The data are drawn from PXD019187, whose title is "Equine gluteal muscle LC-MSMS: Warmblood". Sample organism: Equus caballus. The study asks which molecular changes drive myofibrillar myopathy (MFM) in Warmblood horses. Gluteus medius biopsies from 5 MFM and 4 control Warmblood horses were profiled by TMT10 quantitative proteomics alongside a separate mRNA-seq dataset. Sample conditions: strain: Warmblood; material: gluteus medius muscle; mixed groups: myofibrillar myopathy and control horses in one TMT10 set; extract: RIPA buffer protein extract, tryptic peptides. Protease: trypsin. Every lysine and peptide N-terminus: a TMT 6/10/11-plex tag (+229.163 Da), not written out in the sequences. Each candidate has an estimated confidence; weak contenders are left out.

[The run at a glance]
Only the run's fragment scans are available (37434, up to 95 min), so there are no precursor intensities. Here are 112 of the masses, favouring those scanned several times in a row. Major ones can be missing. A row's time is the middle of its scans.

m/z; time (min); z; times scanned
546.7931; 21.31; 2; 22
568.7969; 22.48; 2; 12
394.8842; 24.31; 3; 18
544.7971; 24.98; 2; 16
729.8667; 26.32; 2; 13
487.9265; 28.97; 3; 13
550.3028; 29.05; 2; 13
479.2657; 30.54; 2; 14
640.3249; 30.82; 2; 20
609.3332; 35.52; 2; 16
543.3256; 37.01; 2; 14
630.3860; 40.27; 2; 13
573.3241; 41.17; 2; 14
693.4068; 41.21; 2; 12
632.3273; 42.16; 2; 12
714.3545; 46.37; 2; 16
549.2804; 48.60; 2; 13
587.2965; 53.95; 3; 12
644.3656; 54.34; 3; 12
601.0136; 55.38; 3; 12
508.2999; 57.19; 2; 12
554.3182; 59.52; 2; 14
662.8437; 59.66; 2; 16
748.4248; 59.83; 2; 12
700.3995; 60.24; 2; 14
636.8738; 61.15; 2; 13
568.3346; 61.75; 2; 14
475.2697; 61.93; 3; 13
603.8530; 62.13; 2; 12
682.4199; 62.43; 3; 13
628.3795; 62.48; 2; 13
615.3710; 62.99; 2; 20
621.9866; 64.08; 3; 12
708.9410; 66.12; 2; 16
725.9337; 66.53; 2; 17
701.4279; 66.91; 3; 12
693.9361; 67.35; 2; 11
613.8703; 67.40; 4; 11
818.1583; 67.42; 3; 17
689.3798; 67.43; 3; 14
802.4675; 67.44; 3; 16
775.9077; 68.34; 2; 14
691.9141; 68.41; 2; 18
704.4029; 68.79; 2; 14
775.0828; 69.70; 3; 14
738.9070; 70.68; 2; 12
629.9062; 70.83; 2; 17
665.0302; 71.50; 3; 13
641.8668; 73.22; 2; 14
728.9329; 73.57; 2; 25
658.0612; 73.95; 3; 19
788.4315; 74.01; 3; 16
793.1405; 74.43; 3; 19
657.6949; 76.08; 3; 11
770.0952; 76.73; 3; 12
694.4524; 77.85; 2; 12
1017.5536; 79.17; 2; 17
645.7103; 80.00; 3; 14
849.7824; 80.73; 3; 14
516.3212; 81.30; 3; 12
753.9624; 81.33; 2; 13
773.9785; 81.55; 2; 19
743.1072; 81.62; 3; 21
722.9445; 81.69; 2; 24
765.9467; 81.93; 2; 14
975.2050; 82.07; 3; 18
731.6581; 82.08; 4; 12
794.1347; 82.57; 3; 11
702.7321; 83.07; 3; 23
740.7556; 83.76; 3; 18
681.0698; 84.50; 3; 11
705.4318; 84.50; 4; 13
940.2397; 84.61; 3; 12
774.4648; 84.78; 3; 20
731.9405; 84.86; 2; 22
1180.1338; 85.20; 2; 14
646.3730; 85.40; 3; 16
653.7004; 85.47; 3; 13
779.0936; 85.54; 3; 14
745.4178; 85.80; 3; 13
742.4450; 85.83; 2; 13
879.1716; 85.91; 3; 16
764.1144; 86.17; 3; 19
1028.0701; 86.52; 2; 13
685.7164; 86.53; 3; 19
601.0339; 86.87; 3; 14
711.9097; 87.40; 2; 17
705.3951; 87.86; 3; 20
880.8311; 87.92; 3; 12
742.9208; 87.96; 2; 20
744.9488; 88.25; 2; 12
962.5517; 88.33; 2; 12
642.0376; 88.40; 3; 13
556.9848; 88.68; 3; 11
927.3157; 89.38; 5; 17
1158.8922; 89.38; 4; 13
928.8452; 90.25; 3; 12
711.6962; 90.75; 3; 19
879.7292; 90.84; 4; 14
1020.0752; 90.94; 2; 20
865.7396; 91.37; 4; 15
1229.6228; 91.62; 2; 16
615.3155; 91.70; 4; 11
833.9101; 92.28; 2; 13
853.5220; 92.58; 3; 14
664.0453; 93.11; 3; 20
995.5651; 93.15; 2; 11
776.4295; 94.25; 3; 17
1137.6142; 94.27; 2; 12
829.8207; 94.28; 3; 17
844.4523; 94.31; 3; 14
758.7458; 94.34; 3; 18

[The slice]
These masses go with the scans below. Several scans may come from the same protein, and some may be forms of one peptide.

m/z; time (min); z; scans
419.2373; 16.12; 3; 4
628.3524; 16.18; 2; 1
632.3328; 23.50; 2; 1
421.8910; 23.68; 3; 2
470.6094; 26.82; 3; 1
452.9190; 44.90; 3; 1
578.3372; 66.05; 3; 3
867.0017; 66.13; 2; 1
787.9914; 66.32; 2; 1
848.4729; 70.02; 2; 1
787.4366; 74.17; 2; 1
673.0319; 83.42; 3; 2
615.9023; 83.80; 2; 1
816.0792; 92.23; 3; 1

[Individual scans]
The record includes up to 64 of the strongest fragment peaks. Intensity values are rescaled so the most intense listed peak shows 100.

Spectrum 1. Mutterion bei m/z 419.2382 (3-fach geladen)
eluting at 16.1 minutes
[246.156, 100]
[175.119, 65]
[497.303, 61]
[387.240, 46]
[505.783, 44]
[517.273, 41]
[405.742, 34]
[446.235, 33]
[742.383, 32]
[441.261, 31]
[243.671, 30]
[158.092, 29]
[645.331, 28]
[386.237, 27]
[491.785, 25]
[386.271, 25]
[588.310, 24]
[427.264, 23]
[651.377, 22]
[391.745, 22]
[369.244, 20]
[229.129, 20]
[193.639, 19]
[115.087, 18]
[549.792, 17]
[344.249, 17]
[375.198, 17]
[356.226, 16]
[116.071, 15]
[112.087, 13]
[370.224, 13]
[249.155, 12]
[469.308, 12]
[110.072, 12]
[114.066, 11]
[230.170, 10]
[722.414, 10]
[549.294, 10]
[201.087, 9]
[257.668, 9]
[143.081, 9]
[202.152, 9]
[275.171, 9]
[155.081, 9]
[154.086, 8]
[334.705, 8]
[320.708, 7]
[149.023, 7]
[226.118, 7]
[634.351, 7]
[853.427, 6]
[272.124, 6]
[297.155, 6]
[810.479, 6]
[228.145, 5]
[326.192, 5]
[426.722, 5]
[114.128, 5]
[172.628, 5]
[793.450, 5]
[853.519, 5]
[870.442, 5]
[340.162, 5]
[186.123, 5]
Explained peaks:
* 112.087 = Imm-R-NH3
* 115.087 = int(AA-CO)
* 143.081 = int(AA)
* 155.081 = int(PG)
* 158.092 = y1-NH3
* 175.119 = y1
* 193.639 = b1++
* 201.087 = int(AE)
* 226.118 = int(QP)
* 228.145 = y2-H2O
* 229.129 = y2-NH3
* 230.170 = whole tag
* 246.156 = y2
* 249.155 = b2-NH3++
* 257.668 = b2++
* 272.124 = int(AAE)
* 297.155 = int(PGAA)
* 326.192 = b4-NH3++
* 334.705 = b4++
* 370.224 = b5++
* 375.198 = y3
* 386.271 = b1
* 405.742 = b6++
* 426.722 = y9-H2O++
* 441.261 = b7++
* 446.235 = y4
* 497.303 = b2-NH3
* 505.783 = b8++
* 517.273 = y5
* 588.310 = y6
* 645.331 = y7
* 651.377 = b4-NH3
* 722.414 = b5-NH3
* 742.383 = y8
* 793.450 = b6-NH3
* 810.479 = b6
* 870.442 = y9
Shortlist:
- RQPGAAAEAR	almost certain
Source protein: Transmembrane protein 38B (TMEM38B, F7BD42)

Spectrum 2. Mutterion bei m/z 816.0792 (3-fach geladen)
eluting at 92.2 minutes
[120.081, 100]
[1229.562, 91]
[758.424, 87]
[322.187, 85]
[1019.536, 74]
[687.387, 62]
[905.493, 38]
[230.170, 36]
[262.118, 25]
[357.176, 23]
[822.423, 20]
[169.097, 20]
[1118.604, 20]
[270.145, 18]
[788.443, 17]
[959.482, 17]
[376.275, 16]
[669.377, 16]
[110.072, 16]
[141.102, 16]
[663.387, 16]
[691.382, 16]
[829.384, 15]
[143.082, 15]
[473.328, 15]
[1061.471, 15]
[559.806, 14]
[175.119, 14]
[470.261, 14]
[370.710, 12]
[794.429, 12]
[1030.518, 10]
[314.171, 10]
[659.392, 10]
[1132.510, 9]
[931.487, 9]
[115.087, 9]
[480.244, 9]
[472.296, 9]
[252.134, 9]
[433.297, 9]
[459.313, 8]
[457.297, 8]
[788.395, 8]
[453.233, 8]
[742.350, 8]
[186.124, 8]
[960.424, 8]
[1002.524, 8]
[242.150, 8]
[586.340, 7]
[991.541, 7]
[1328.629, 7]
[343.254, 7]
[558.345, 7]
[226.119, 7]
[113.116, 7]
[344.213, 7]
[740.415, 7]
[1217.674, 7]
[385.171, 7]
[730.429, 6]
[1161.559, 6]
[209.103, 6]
Explained peaks:
* 120.081 = Imm-F
* 141.102 = int(PA-CO)
* 169.097 = int(PA)
* 175.119 = y1
* 230.170 = whole tag
* 252.134 = int(PAT-H2O)
* 262.118 = int(FN)
* 270.145 = int(PAT)
* 322.187 = y2
* 343.254 = b1
* 472.296 = b2
* 558.345 = a4
* 586.340 = b4
* 659.392 = a5
* 669.377 = b5-H2O
* 687.387 = b5
* 730.429 = a6
* 740.415 = b6-H2O
* 742.350 = y6
* 758.424 = b6
* 829.384 = y7
* 905.493 = b7
* 960.424 = y8
* 991.541 = a8
* 1019.536 = b8
* 1061.471 = y9
* 1118.604 = b9
* 1132.510 = y10
* 1217.674 = b10
* 1229.562 = y11
* 1328.629 = y12
Shortlist:
- LEGGTAFNVVPATMSASFDFR	almost certain
Source protein: N-acyl-aliphatic-L-amino acid amidohydrolase (ACY1, F6R8T8)

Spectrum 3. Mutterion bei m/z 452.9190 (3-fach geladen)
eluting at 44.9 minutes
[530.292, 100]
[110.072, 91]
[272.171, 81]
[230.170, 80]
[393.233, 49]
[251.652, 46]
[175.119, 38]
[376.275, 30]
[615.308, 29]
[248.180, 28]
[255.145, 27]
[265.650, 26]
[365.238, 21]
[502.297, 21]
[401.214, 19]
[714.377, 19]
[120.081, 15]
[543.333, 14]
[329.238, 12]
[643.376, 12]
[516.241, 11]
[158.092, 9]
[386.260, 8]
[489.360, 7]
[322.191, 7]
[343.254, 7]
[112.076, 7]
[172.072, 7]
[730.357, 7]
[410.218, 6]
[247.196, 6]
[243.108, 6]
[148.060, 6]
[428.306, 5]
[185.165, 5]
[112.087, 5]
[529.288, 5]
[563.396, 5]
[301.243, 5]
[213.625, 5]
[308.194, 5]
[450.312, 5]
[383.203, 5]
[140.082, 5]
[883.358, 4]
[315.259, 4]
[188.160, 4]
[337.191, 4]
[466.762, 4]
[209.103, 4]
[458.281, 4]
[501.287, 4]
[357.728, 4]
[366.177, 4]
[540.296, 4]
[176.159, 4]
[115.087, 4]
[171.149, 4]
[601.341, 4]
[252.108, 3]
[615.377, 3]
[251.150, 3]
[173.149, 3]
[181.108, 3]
Explained peaks:
* 110.072 = Imm-H
* 112.087 = Imm-R-NH3
* 158.092 = y1-NH3
* 175.119 = y1
* 230.170 = whole tag
* 251.150 = int(HL)
* 255.145 = y2-NH3
* 265.650 = b2++
* 272.171 = y2
* 322.191 = b3++
* 365.238 = a1
* 383.203 = y3-H2O
* 393.233 = b1
* 401.214 = y3
* 502.297 = a2
* 516.241 = y4
* 530.292 = b2
* 615.308 = y5
* 615.377 = a3
* 643.376 = b3
* 714.377 = y6
Shortlist:
- YHLVVDEPR	almost certain
Source protein: Nebulin (NEB, A0A9L0TE63)

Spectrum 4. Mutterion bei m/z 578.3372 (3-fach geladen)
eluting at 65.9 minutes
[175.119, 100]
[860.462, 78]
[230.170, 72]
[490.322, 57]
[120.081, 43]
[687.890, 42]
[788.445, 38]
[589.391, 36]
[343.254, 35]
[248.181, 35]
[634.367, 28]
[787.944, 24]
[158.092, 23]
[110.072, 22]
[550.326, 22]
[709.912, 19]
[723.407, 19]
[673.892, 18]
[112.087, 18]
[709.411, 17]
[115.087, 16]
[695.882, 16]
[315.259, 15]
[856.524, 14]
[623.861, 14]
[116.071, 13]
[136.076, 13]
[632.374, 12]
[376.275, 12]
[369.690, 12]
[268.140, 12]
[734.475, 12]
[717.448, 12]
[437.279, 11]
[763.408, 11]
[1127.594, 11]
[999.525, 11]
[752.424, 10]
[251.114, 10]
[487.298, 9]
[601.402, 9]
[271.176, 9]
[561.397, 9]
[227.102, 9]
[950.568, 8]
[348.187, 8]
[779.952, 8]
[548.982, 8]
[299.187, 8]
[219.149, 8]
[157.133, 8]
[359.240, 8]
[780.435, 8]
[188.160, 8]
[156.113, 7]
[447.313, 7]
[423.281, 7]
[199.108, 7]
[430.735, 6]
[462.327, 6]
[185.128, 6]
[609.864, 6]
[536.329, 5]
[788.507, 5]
Explained peaks:
* 112.087 = Imm-R-NH3
* 120.081 = Imm-F
* 157.133 = int(AL-CO)
* 158.092 = y1-NH3
* 175.119 = y1
* 185.128 = int(AL)
* 199.108 = int(PE-CO)
* 227.102 = int(PE)
* 230.170 = whole tag
* 271.176 = y2-NH3
* 315.259 = a1
* 343.254 = b1
* 359.240 = y3
* 430.735 = y7++
* 437.279 = b5++
* 462.327 = a2
* 487.298 = y4
* 490.322 = b2
* 550.326 = b7++
* 561.397 = a3
* 589.391 = b3
* 623.861 = b8++
* 634.367 = y5
* 687.890 = b9++
* 695.882 = y11++
* 717.448 = b4
* 723.407 = b10++
* 763.408 = y6
* 779.952 = b11++
* 856.524 = b5-NH3
* 860.462 = y7
* 1127.594 = y9-NH3
Shortlist:
- LFVQRPEFQALR	almost certain
Source protein: N-acyl-aliphatic-L-amino acid amidohydrolase (ACY1, F6R8T8)

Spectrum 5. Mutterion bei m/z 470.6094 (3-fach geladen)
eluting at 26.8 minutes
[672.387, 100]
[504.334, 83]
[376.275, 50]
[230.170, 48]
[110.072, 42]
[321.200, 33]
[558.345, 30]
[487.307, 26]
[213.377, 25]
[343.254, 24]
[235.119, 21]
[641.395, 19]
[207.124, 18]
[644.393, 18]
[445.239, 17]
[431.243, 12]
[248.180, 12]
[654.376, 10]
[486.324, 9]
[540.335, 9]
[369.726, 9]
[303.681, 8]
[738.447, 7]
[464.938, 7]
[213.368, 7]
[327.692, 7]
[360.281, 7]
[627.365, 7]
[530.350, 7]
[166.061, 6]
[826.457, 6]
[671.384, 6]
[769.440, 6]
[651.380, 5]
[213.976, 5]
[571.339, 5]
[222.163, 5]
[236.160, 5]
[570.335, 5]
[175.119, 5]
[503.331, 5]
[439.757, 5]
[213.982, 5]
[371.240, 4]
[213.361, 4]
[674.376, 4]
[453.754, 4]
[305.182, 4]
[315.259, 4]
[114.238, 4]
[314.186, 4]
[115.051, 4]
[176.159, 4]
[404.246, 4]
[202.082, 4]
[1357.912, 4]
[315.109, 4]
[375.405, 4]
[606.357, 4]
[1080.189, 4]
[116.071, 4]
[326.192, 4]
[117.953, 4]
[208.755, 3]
Explained peaks:
* 110.072 = Imm-H
* 202.082 = int(SN)
* 207.124 = int(PH-CO)
* 230.170 = whole tag
* 235.119 = int(PH)
* 315.259 = a1
* 321.200 = y3++
* 343.254 = b1
* 369.726 = y4++
* 376.275 = y1
* 445.239 = b6-NH3++
* 453.754 = b6++
* 464.938 = precursor-NH3+++
* 486.324 = y2-H2O
* 487.307 = y2-NH3
* 504.334 = y2
* 530.350 = a3
* 540.335 = b3-H2O
* 558.345 = b3
* 641.395 = y3
* 644.393 = a4
* 654.376 = b4-H2O
* 672.387 = b4
* 738.447 = y4
* 769.440 = b5
Shortlist:
- LQSNPHQK	almost certain
Source protein: N-acyl-aliphatic-L-amino acid amidohydrolase (ACY1, F6R8T8)

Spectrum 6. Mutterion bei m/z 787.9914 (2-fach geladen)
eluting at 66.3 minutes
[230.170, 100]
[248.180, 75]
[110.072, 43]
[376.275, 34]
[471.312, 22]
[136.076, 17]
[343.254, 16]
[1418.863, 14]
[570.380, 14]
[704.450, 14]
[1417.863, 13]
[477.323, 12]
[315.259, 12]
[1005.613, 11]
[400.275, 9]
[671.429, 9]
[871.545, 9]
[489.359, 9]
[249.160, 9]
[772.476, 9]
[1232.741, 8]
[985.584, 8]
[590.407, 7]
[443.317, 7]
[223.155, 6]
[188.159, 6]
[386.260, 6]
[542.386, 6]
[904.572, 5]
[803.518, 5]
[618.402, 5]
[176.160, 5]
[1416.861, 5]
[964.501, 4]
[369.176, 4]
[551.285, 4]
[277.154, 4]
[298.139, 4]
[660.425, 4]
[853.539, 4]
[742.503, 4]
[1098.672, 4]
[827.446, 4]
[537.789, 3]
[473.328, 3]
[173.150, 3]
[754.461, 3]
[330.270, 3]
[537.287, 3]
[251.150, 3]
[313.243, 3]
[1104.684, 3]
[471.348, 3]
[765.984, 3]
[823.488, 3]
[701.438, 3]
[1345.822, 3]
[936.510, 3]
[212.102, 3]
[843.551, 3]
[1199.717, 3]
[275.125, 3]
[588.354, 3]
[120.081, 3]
Explained peaks:
* 230.170 = whole tag
* 315.259 = a1
* 343.254 = b1
* 376.275 = y1
* 400.275 = b2
* 443.317 = a3
* 471.312 = b3
* 477.323 = y2
* 542.386 = a4
* 570.380 = b4
* 590.407 = y3
* 671.429 = b5
* 704.450 = y4
* 754.461 = b6-H2O
* 772.476 = b6
* 803.518 = y5
* 843.551 = a7
* 853.539 = b7-H2O
* 871.545 = b7
* 904.572 = y6
* 985.584 = b8
* 1005.613 = y7
* 1098.672 = b9
* 1104.684 = y8
* 1199.717 = b10
* 1232.741 = y10
Shortlist:
- LGAVTTVNLTK	almost certain
Source protein: N-acyl-aliphatic-L-amino acid amidohydrolase (ACY1, F6R8T8)

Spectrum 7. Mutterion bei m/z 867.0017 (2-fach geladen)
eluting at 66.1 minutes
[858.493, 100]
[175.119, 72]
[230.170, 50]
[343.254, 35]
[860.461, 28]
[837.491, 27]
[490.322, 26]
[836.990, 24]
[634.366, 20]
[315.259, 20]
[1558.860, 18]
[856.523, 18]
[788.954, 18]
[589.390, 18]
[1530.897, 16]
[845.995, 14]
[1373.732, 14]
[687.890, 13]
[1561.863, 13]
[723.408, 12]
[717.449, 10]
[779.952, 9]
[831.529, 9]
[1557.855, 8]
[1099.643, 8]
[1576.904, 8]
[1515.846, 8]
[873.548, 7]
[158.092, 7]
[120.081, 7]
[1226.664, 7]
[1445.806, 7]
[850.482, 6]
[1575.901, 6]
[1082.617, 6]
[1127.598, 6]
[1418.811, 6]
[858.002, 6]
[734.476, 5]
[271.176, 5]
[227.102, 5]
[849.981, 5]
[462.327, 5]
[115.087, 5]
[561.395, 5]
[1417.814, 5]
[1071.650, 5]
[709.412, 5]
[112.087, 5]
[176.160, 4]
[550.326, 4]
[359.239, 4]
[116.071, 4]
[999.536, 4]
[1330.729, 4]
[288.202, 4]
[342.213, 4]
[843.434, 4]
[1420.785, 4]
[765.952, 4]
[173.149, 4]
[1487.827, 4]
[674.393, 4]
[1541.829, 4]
The same neutral mass as scan 4, in a different charge state and at about the same time. Shared peaks include that scan's b7++, b9++, b10++, b11++, y1, y3, y5 and y7.
Explained peaks:
* 112.087 = Imm-R-NH3
* 120.081 = Imm-F
* 158.092 = y1-NH3
* 175.119 = y1
* 227.102 = int(PE)
* 230.170 = whole tag
* 271.176 = y2-NH3
* 288.202 = y2
* 315.259 = a1
* 342.213 = y3-NH3
* 343.254 = b1
* 359.239 = y3
* 462.327 = a2
* 490.322 = b2
* 550.326 = b7++
* 561.395 = a3
* 589.390 = b3
* 634.366 = y5
* 687.890 = b9++
* 717.449 = b4
* 723.408 = b10++
* 779.952 = b11++
* 843.434 = y7-NH3
* 856.523 = b5-NH3
* 858.002 = precursor-H2O++
* 858.493 = precursor-NH3++
* 860.461 = y7
* 873.548 = b5
* 999.536 = y8-NH3
* 1071.650 = a7
* 1082.617 = b7-NH3
* 1099.643 = b7
* 1127.598 = y9-NH3
* 1226.664 = y10-NH3
* 1373.732 = y11-NH3
* 1417.814 = a10
* 1418.811 = a10 iso1
* 1445.806 = b10
Shortlist:
- LFVQRPEFQALR	almost certain
Source protein: N-acyl-aliphatic-L-amino acid amidohydrolase (ACY1, F6R8T8)

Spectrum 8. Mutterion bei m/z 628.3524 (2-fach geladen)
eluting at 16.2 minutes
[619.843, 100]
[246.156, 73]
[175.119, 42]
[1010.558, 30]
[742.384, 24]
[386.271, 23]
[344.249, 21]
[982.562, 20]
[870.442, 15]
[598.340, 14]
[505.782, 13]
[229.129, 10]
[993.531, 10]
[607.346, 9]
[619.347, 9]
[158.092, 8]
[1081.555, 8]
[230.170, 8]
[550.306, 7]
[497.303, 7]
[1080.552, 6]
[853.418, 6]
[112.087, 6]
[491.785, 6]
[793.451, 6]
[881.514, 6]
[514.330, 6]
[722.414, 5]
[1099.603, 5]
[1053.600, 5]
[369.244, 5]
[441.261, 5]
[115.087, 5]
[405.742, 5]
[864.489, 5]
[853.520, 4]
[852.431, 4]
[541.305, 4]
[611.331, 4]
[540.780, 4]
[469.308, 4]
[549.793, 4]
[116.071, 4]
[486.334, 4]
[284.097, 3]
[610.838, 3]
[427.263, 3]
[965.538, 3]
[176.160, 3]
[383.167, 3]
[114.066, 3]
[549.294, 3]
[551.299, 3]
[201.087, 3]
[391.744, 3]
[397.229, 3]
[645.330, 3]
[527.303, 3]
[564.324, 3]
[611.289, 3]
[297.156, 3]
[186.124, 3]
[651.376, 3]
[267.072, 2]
The same neutral mass as scan 1, at another charge and at about the same time. Recurring here: scan 1's b6++, b7++, b8++, y1, y2, y7, y8 and y9.
Explained peaks:
* 112.087 = Imm-R-NH3
* 158.092 = y1-NH3
* 175.119 = y1
* 201.087 = int(AE)
* 229.129 = y2-NH3
* 230.170 = whole tag
* 246.156 = y2
* 297.156 = int(PGAA)
* 386.271 = b1
* 397.229 = b6-NH3++
* 405.742 = b6++
* 441.261 = b7++
* 486.334 = a2
* 497.303 = b2-NH3
* 505.782 = b8++
* 514.330 = b2
* 541.305 = b9++
* 619.347 = precursor-H2O++
* 619.843 = precursor-NH3++
* 645.330 = y7
* 651.376 = b4-NH3
* 722.414 = b5-NH3
* 742.384 = y8
* 793.451 = b6-NH3
* 852.431 = y9-H2O
* 853.418 = y9-NH3
* 853.520 = a7
* 864.489 = b7-NH3
* 870.442 = y9
* 881.514 = b7
* 982.562 = a8
* 993.531 = b8-NH3
* 1010.558 = b8
Shortlist:
- RQPGAAAEAR	almost certain
Source protein: Transmembrane protein 38B (TMEM38B, F7BD42)

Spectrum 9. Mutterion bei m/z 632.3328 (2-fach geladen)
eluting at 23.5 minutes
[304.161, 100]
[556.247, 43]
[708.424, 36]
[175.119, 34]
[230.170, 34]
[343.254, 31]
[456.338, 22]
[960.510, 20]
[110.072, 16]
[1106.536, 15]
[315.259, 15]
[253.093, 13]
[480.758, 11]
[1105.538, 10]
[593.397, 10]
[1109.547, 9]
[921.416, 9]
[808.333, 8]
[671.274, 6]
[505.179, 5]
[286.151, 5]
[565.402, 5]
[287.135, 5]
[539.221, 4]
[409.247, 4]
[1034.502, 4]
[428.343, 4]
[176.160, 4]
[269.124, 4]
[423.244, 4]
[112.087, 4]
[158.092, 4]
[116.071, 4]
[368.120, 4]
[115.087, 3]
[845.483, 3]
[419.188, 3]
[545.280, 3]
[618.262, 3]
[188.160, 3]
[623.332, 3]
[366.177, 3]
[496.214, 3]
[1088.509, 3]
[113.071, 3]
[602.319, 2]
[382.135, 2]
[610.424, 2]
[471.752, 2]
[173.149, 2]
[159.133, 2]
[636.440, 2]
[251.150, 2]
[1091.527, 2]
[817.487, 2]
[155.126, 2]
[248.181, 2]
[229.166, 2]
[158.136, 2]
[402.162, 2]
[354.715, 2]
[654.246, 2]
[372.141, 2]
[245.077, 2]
Explained peaks:
* 110.072 = Imm-H
* 112.087 = Imm-R-NH3
* 158.092 = y1-NH3
* 175.119 = y1
* 230.170 = whole tag
* 245.077 = int(DE)
* 251.150 = int(LH)
* 253.093 = int(HD)
* 286.151 = y2-H2O
* 287.135 = y2-NH3
* 304.161 = y2
* 315.259 = a1
* 343.254 = b1
* 354.715 = b4++
* 366.177 = int(LHD)
* 368.120 = int(DHD)
* 382.135 = int(HDE)
* 402.162 = y3-NH3
* 419.188 = y3
* 423.244 = b5++
* 428.343 = a2
* 456.338 = b2
* 471.752 = b6-H2O++
* 480.758 = b6++
* 505.179 = int(HDHD)
* 539.221 = y4-NH3
* 545.280 = b7++
* 556.247 = y4
* 565.402 = a3
* 593.397 = b3
* 623.332 = precursor-H2O++
* 654.246 = y5-NH3
* 671.274 = y5
* 708.424 = b4
* 808.333 = y6
* 817.487 = a5
* 845.483 = b5
* 921.416 = y7
* 960.510 = b6
Shortlist:
- LLHDHDER	almost certain
Source protein: N-acyl-aliphatic-L-amino acid amidohydrolase (ACY1, F6R8T8)

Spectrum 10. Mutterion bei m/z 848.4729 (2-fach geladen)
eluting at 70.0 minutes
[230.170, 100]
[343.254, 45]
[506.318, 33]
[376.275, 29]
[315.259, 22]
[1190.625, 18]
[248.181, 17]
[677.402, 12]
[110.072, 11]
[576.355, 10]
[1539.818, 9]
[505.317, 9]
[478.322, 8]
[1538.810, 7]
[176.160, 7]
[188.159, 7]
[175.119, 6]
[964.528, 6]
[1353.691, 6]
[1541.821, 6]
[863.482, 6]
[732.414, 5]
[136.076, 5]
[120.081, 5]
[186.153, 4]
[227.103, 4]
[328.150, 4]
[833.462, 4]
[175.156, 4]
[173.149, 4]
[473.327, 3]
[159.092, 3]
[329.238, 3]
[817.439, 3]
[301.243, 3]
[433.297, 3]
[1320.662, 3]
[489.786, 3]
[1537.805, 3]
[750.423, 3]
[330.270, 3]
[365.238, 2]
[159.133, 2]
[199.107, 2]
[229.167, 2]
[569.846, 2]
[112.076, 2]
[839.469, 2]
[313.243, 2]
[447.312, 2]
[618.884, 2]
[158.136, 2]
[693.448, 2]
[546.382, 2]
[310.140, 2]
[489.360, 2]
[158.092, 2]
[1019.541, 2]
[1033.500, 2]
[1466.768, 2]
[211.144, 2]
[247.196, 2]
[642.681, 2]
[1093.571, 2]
Explained peaks:
* 136.076 = Imm-Y
* 159.092 = Imm-W
* 199.107 = int(PE-CO)
* 227.103 = int(PE)
* 230.170 = whole tag
* 310.140 = int(PET-H2O)
* 315.259 = a1
* 328.150 = int(PET)
* 343.254 = b1
* 376.275 = y1
* 478.322 = a2
* 505.317 = y2
* 506.318 = b2
* 576.355 = y3
* 677.402 = y4
* 732.414 = b4
* 833.462 = b5
* 839.469 = precursor-H2O++
* 863.482 = y5
* 964.528 = y6
* 1019.541 = b6
* 1093.571 = y7
* 1190.625 = y8
* 1320.662 = b9
* 1353.691 = y9
Shortlist:
- LYPETWTAEK	almost certain
Source protein: NADH dehydrogenase [ubiquinone] 1 alpha subcomplex assembly factor 4 (NDUFAF4, F6UT45)

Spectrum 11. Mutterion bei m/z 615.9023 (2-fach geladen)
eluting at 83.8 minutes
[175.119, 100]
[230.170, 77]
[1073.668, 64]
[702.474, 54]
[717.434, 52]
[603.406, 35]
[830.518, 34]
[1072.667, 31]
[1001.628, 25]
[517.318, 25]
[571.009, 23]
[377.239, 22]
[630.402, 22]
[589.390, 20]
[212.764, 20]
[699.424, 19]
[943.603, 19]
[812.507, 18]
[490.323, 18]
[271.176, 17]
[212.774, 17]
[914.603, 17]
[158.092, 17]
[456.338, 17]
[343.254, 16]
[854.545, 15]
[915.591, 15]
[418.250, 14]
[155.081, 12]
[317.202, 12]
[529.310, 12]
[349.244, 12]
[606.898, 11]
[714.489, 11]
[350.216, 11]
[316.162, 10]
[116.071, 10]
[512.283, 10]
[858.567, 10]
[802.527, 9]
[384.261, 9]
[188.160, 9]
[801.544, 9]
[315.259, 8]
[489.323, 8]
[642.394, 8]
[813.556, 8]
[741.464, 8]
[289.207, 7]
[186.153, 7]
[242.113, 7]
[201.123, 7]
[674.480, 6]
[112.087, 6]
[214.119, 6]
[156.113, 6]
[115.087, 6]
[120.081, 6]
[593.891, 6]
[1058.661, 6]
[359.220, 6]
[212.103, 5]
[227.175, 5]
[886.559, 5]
Explained peaks:
* 112.087 = Imm-R-NH3
* 158.092 = y1-NH3
* 175.119 = y1
* 230.170 = whole tag
* 271.176 = y2-NH3
* 289.207 = a1
* 317.202 = b1
* 384.261 = y3-NH3
* 418.250 = b2
* 489.323 = a3
* 517.318 = b3
* 606.898 = precursor-H2O++
* 630.402 = b4
* 699.424 = b5-H2O
* 714.489 = y6
* 717.434 = b5
* 802.527 = a6
* 812.507 = b6-H2O
* 813.556 = y7
* 830.518 = b6
* 914.603 = y8
* 915.591 = y8 iso1
* 943.603 = b7
Shortlist:
- STVISLLLR	almost certain
Source protein: ATP-binding cassette sub-family B member 10, mitochondrial (ABCB10, A0A9L0RH67)

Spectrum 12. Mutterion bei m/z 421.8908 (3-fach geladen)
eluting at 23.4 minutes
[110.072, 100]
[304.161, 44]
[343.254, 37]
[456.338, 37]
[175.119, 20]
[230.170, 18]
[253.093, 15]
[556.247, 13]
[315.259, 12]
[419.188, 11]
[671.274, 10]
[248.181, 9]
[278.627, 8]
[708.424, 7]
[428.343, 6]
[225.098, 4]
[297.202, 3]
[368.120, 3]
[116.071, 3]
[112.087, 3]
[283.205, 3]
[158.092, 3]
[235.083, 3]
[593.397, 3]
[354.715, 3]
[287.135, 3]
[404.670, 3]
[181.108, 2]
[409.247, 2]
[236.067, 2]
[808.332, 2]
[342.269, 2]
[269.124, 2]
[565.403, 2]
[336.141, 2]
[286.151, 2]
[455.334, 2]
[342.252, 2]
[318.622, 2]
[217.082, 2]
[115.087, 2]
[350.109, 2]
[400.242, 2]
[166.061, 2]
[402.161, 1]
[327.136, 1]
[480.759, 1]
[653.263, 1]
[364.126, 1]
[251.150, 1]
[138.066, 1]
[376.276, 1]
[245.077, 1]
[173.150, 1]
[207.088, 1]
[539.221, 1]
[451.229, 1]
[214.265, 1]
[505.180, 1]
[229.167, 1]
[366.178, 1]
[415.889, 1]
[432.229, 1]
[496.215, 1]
The same neutral mass as scan 9, in a different charge state and at about the same time. Recurring here: that scan's b4++, b6++, y1, y2, y3, y4, y5 and y6.
Explained peaks:
* 110.072 = Imm-H
* 112.087 = Imm-R-NH3
* 158.092 = y1-NH3
* 175.119 = y1
* 217.082 = int(DE-CO)
* 225.098 = int(HD-CO)
* 230.170 = whole tag
* 245.077 = int(DE)
* 251.150 = int(LH)
* 253.093 = int(HD)
* 278.627 = y4++
* 286.151 = y2-H2O
* 287.135 = y2-NH3
* 297.202 = b3++
* 304.161 = y2
* 315.259 = a1
* 327.136 = y5-H2O++
* 336.141 = y5++
* 343.254 = b1
* 354.715 = b4++
* 366.178 = int(LHD)
* 368.120 = int(DHD)
* 402.161 = y3-NH3
* 404.670 = y6++
* 415.889 = precursor-H2O+++
* 419.188 = y3
* 428.343 = a2
* 456.338 = b2
* 480.759 = b6++
* 505.180 = int(HDHD)
* 539.221 = y4-NH3
* 556.247 = y4
* 565.403 = a3
* 593.397 = b3
* 653.263 = y5-H2O
* 671.274 = y5
* 708.424 = b4
* 808.332 = y6
Shortlist:
- LLHDHDER	almost certain
Source protein: N-acyl-aliphatic-L-amino acid amidohydrolase (ACY1, F6R8T8)

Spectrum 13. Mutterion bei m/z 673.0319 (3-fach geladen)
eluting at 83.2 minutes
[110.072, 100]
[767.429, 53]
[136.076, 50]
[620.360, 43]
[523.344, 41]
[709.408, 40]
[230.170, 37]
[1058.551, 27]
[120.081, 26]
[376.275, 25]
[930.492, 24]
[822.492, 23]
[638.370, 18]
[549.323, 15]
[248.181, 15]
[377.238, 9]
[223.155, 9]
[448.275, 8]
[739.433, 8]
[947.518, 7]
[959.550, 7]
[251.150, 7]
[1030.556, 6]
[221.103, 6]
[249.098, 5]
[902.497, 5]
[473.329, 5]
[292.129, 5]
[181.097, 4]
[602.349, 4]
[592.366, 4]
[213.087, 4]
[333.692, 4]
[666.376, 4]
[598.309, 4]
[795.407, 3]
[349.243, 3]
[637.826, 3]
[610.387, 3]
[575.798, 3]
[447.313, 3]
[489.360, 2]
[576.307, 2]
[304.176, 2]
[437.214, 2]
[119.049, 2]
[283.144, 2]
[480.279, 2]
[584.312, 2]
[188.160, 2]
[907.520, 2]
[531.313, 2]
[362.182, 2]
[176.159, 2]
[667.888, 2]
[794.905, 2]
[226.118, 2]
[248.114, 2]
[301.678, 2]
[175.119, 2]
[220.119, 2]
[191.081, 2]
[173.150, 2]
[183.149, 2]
Explained peaks:
* 110.072 = Imm-H
* 120.081 = Imm-F
* 136.076 = Imm-Y
* 223.155 = int(HL-CO)
* 230.170 = whole tag
* 251.150 = int(HL)
* 292.129 = int(YQ)
* 349.243 = a1
* 376.275 = y1
* 377.238 = b1
* 437.214 = int(HLAD)
* 448.275 = b2
* 480.279 = y6++
* 523.344 = y2
* 531.313 = b3-H2O
* 549.323 = b3
* 592.366 = a4
* 598.309 = b8++
* 602.349 = b4-H2O
* 620.360 = b4
* 638.370 = y3
* 709.408 = y4
* 739.433 = a5
* 767.429 = b5
* 822.492 = y5
* 902.497 = a6
* 930.492 = b6
* 959.550 = y6
* 1030.556 = a7
* 1058.551 = b7
Shortlist:
- FATAFYQHLADFK	almost certain
Source protein: Antithrombin-III (SERPINC1, A0A9L0S3J2)

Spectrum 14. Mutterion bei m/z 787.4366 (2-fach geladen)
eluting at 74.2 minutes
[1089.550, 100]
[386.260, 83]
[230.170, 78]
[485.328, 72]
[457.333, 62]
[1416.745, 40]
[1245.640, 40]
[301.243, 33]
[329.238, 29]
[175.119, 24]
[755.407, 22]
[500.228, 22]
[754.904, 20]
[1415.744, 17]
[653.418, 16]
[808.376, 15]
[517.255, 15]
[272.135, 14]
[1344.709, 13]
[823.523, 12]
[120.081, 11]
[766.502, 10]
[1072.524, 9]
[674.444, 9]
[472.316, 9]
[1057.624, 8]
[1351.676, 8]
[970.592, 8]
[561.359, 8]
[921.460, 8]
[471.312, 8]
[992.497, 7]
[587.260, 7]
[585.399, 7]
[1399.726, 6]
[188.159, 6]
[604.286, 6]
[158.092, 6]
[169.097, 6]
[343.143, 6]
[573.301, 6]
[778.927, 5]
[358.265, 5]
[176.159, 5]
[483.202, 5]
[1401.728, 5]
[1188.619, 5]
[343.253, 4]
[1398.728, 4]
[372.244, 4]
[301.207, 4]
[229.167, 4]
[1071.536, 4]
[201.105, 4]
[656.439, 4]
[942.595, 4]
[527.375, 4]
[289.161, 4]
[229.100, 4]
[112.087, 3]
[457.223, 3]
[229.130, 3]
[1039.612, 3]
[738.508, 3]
Explained peaks:
* 112.087 = Imm-R-NH3
* 120.081 = Imm-F
* 158.092 = y1-NH3
* 169.097 = int(PA)
* 175.119 = y1
* 201.105 = int(PM-CO)
* 229.100 = int(PM)
* 230.170 = whole tag
* 272.135 = y2-NH3
* 289.161 = y2
* 301.243 = a1
* 329.238 = b1
* 343.143 = int(PMN)
* 358.265 = a2
* 386.260 = b2
* 457.333 = a3
* 485.328 = b3
* 500.228 = y4-NH3
* 517.255 = y4
* 573.301 = int(PALGFS)
* 587.260 = y5-NH3
* 604.286 = y5
* 653.418 = b5
* 738.508 = a6
* 766.502 = b6
* 778.927 = precursor-NH3++
* 808.376 = y7
* 823.523 = b7
* 921.460 = y8
* 942.595 = a8
* 970.592 = b8
* 992.497 = y9
* 1039.612 = b9-H2O
* 1057.624 = b9
* 1071.536 = y10-H2O
* 1072.524 = y10-NH3
* 1089.550 = y10
* 1188.619 = y11
* 1245.640 = y12
Shortlist:
- VGVPALGFSPMNR	almost certain
Source protein: N-acyl-aliphatic-L-amino acid amidohydrolase (ACY1, F6R8T8)

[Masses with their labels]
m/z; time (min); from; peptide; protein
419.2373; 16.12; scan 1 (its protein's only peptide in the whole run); RQPGAAAEAR; TMEM38B (rests on one peptide)
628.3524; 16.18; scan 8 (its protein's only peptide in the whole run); RQPGAAAEAR; TMEM38B (rests on one peptide)
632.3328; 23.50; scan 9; LLHDHDER; ACY1
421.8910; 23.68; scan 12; LLHDHDER; ACY1
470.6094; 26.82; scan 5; LQSNPHQK; ACY1
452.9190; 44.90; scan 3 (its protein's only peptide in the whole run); YHLVVDEPR; NEB (rests on one peptide)
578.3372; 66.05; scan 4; LFVQRPEFQALR; ACY1
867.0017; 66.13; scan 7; LFVQRPEFQALR; ACY1
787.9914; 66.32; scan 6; LGAVTTVNLTK; ACY1
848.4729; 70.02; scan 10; LYPETWTAEK; NDUFAF4
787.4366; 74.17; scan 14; VGVPALGFSPMNR; ACY1
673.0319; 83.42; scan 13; FATAFYQHLADFK; SERPINC1
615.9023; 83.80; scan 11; STVISLLLR; ABCB10
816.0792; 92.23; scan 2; LEGGTAFNVVPATMSASFDFR; ACY1

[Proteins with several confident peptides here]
- Scans 2, 4, 5, 6, 7, 9, 12 and 14: 6 peptides of N-acyl-aliphatic-L-amino acid amidohydrolase (ACY1, F6R8T8). These scans cover residues 157-168, 237-276, 355-367 and 371-378 of its 408 residues.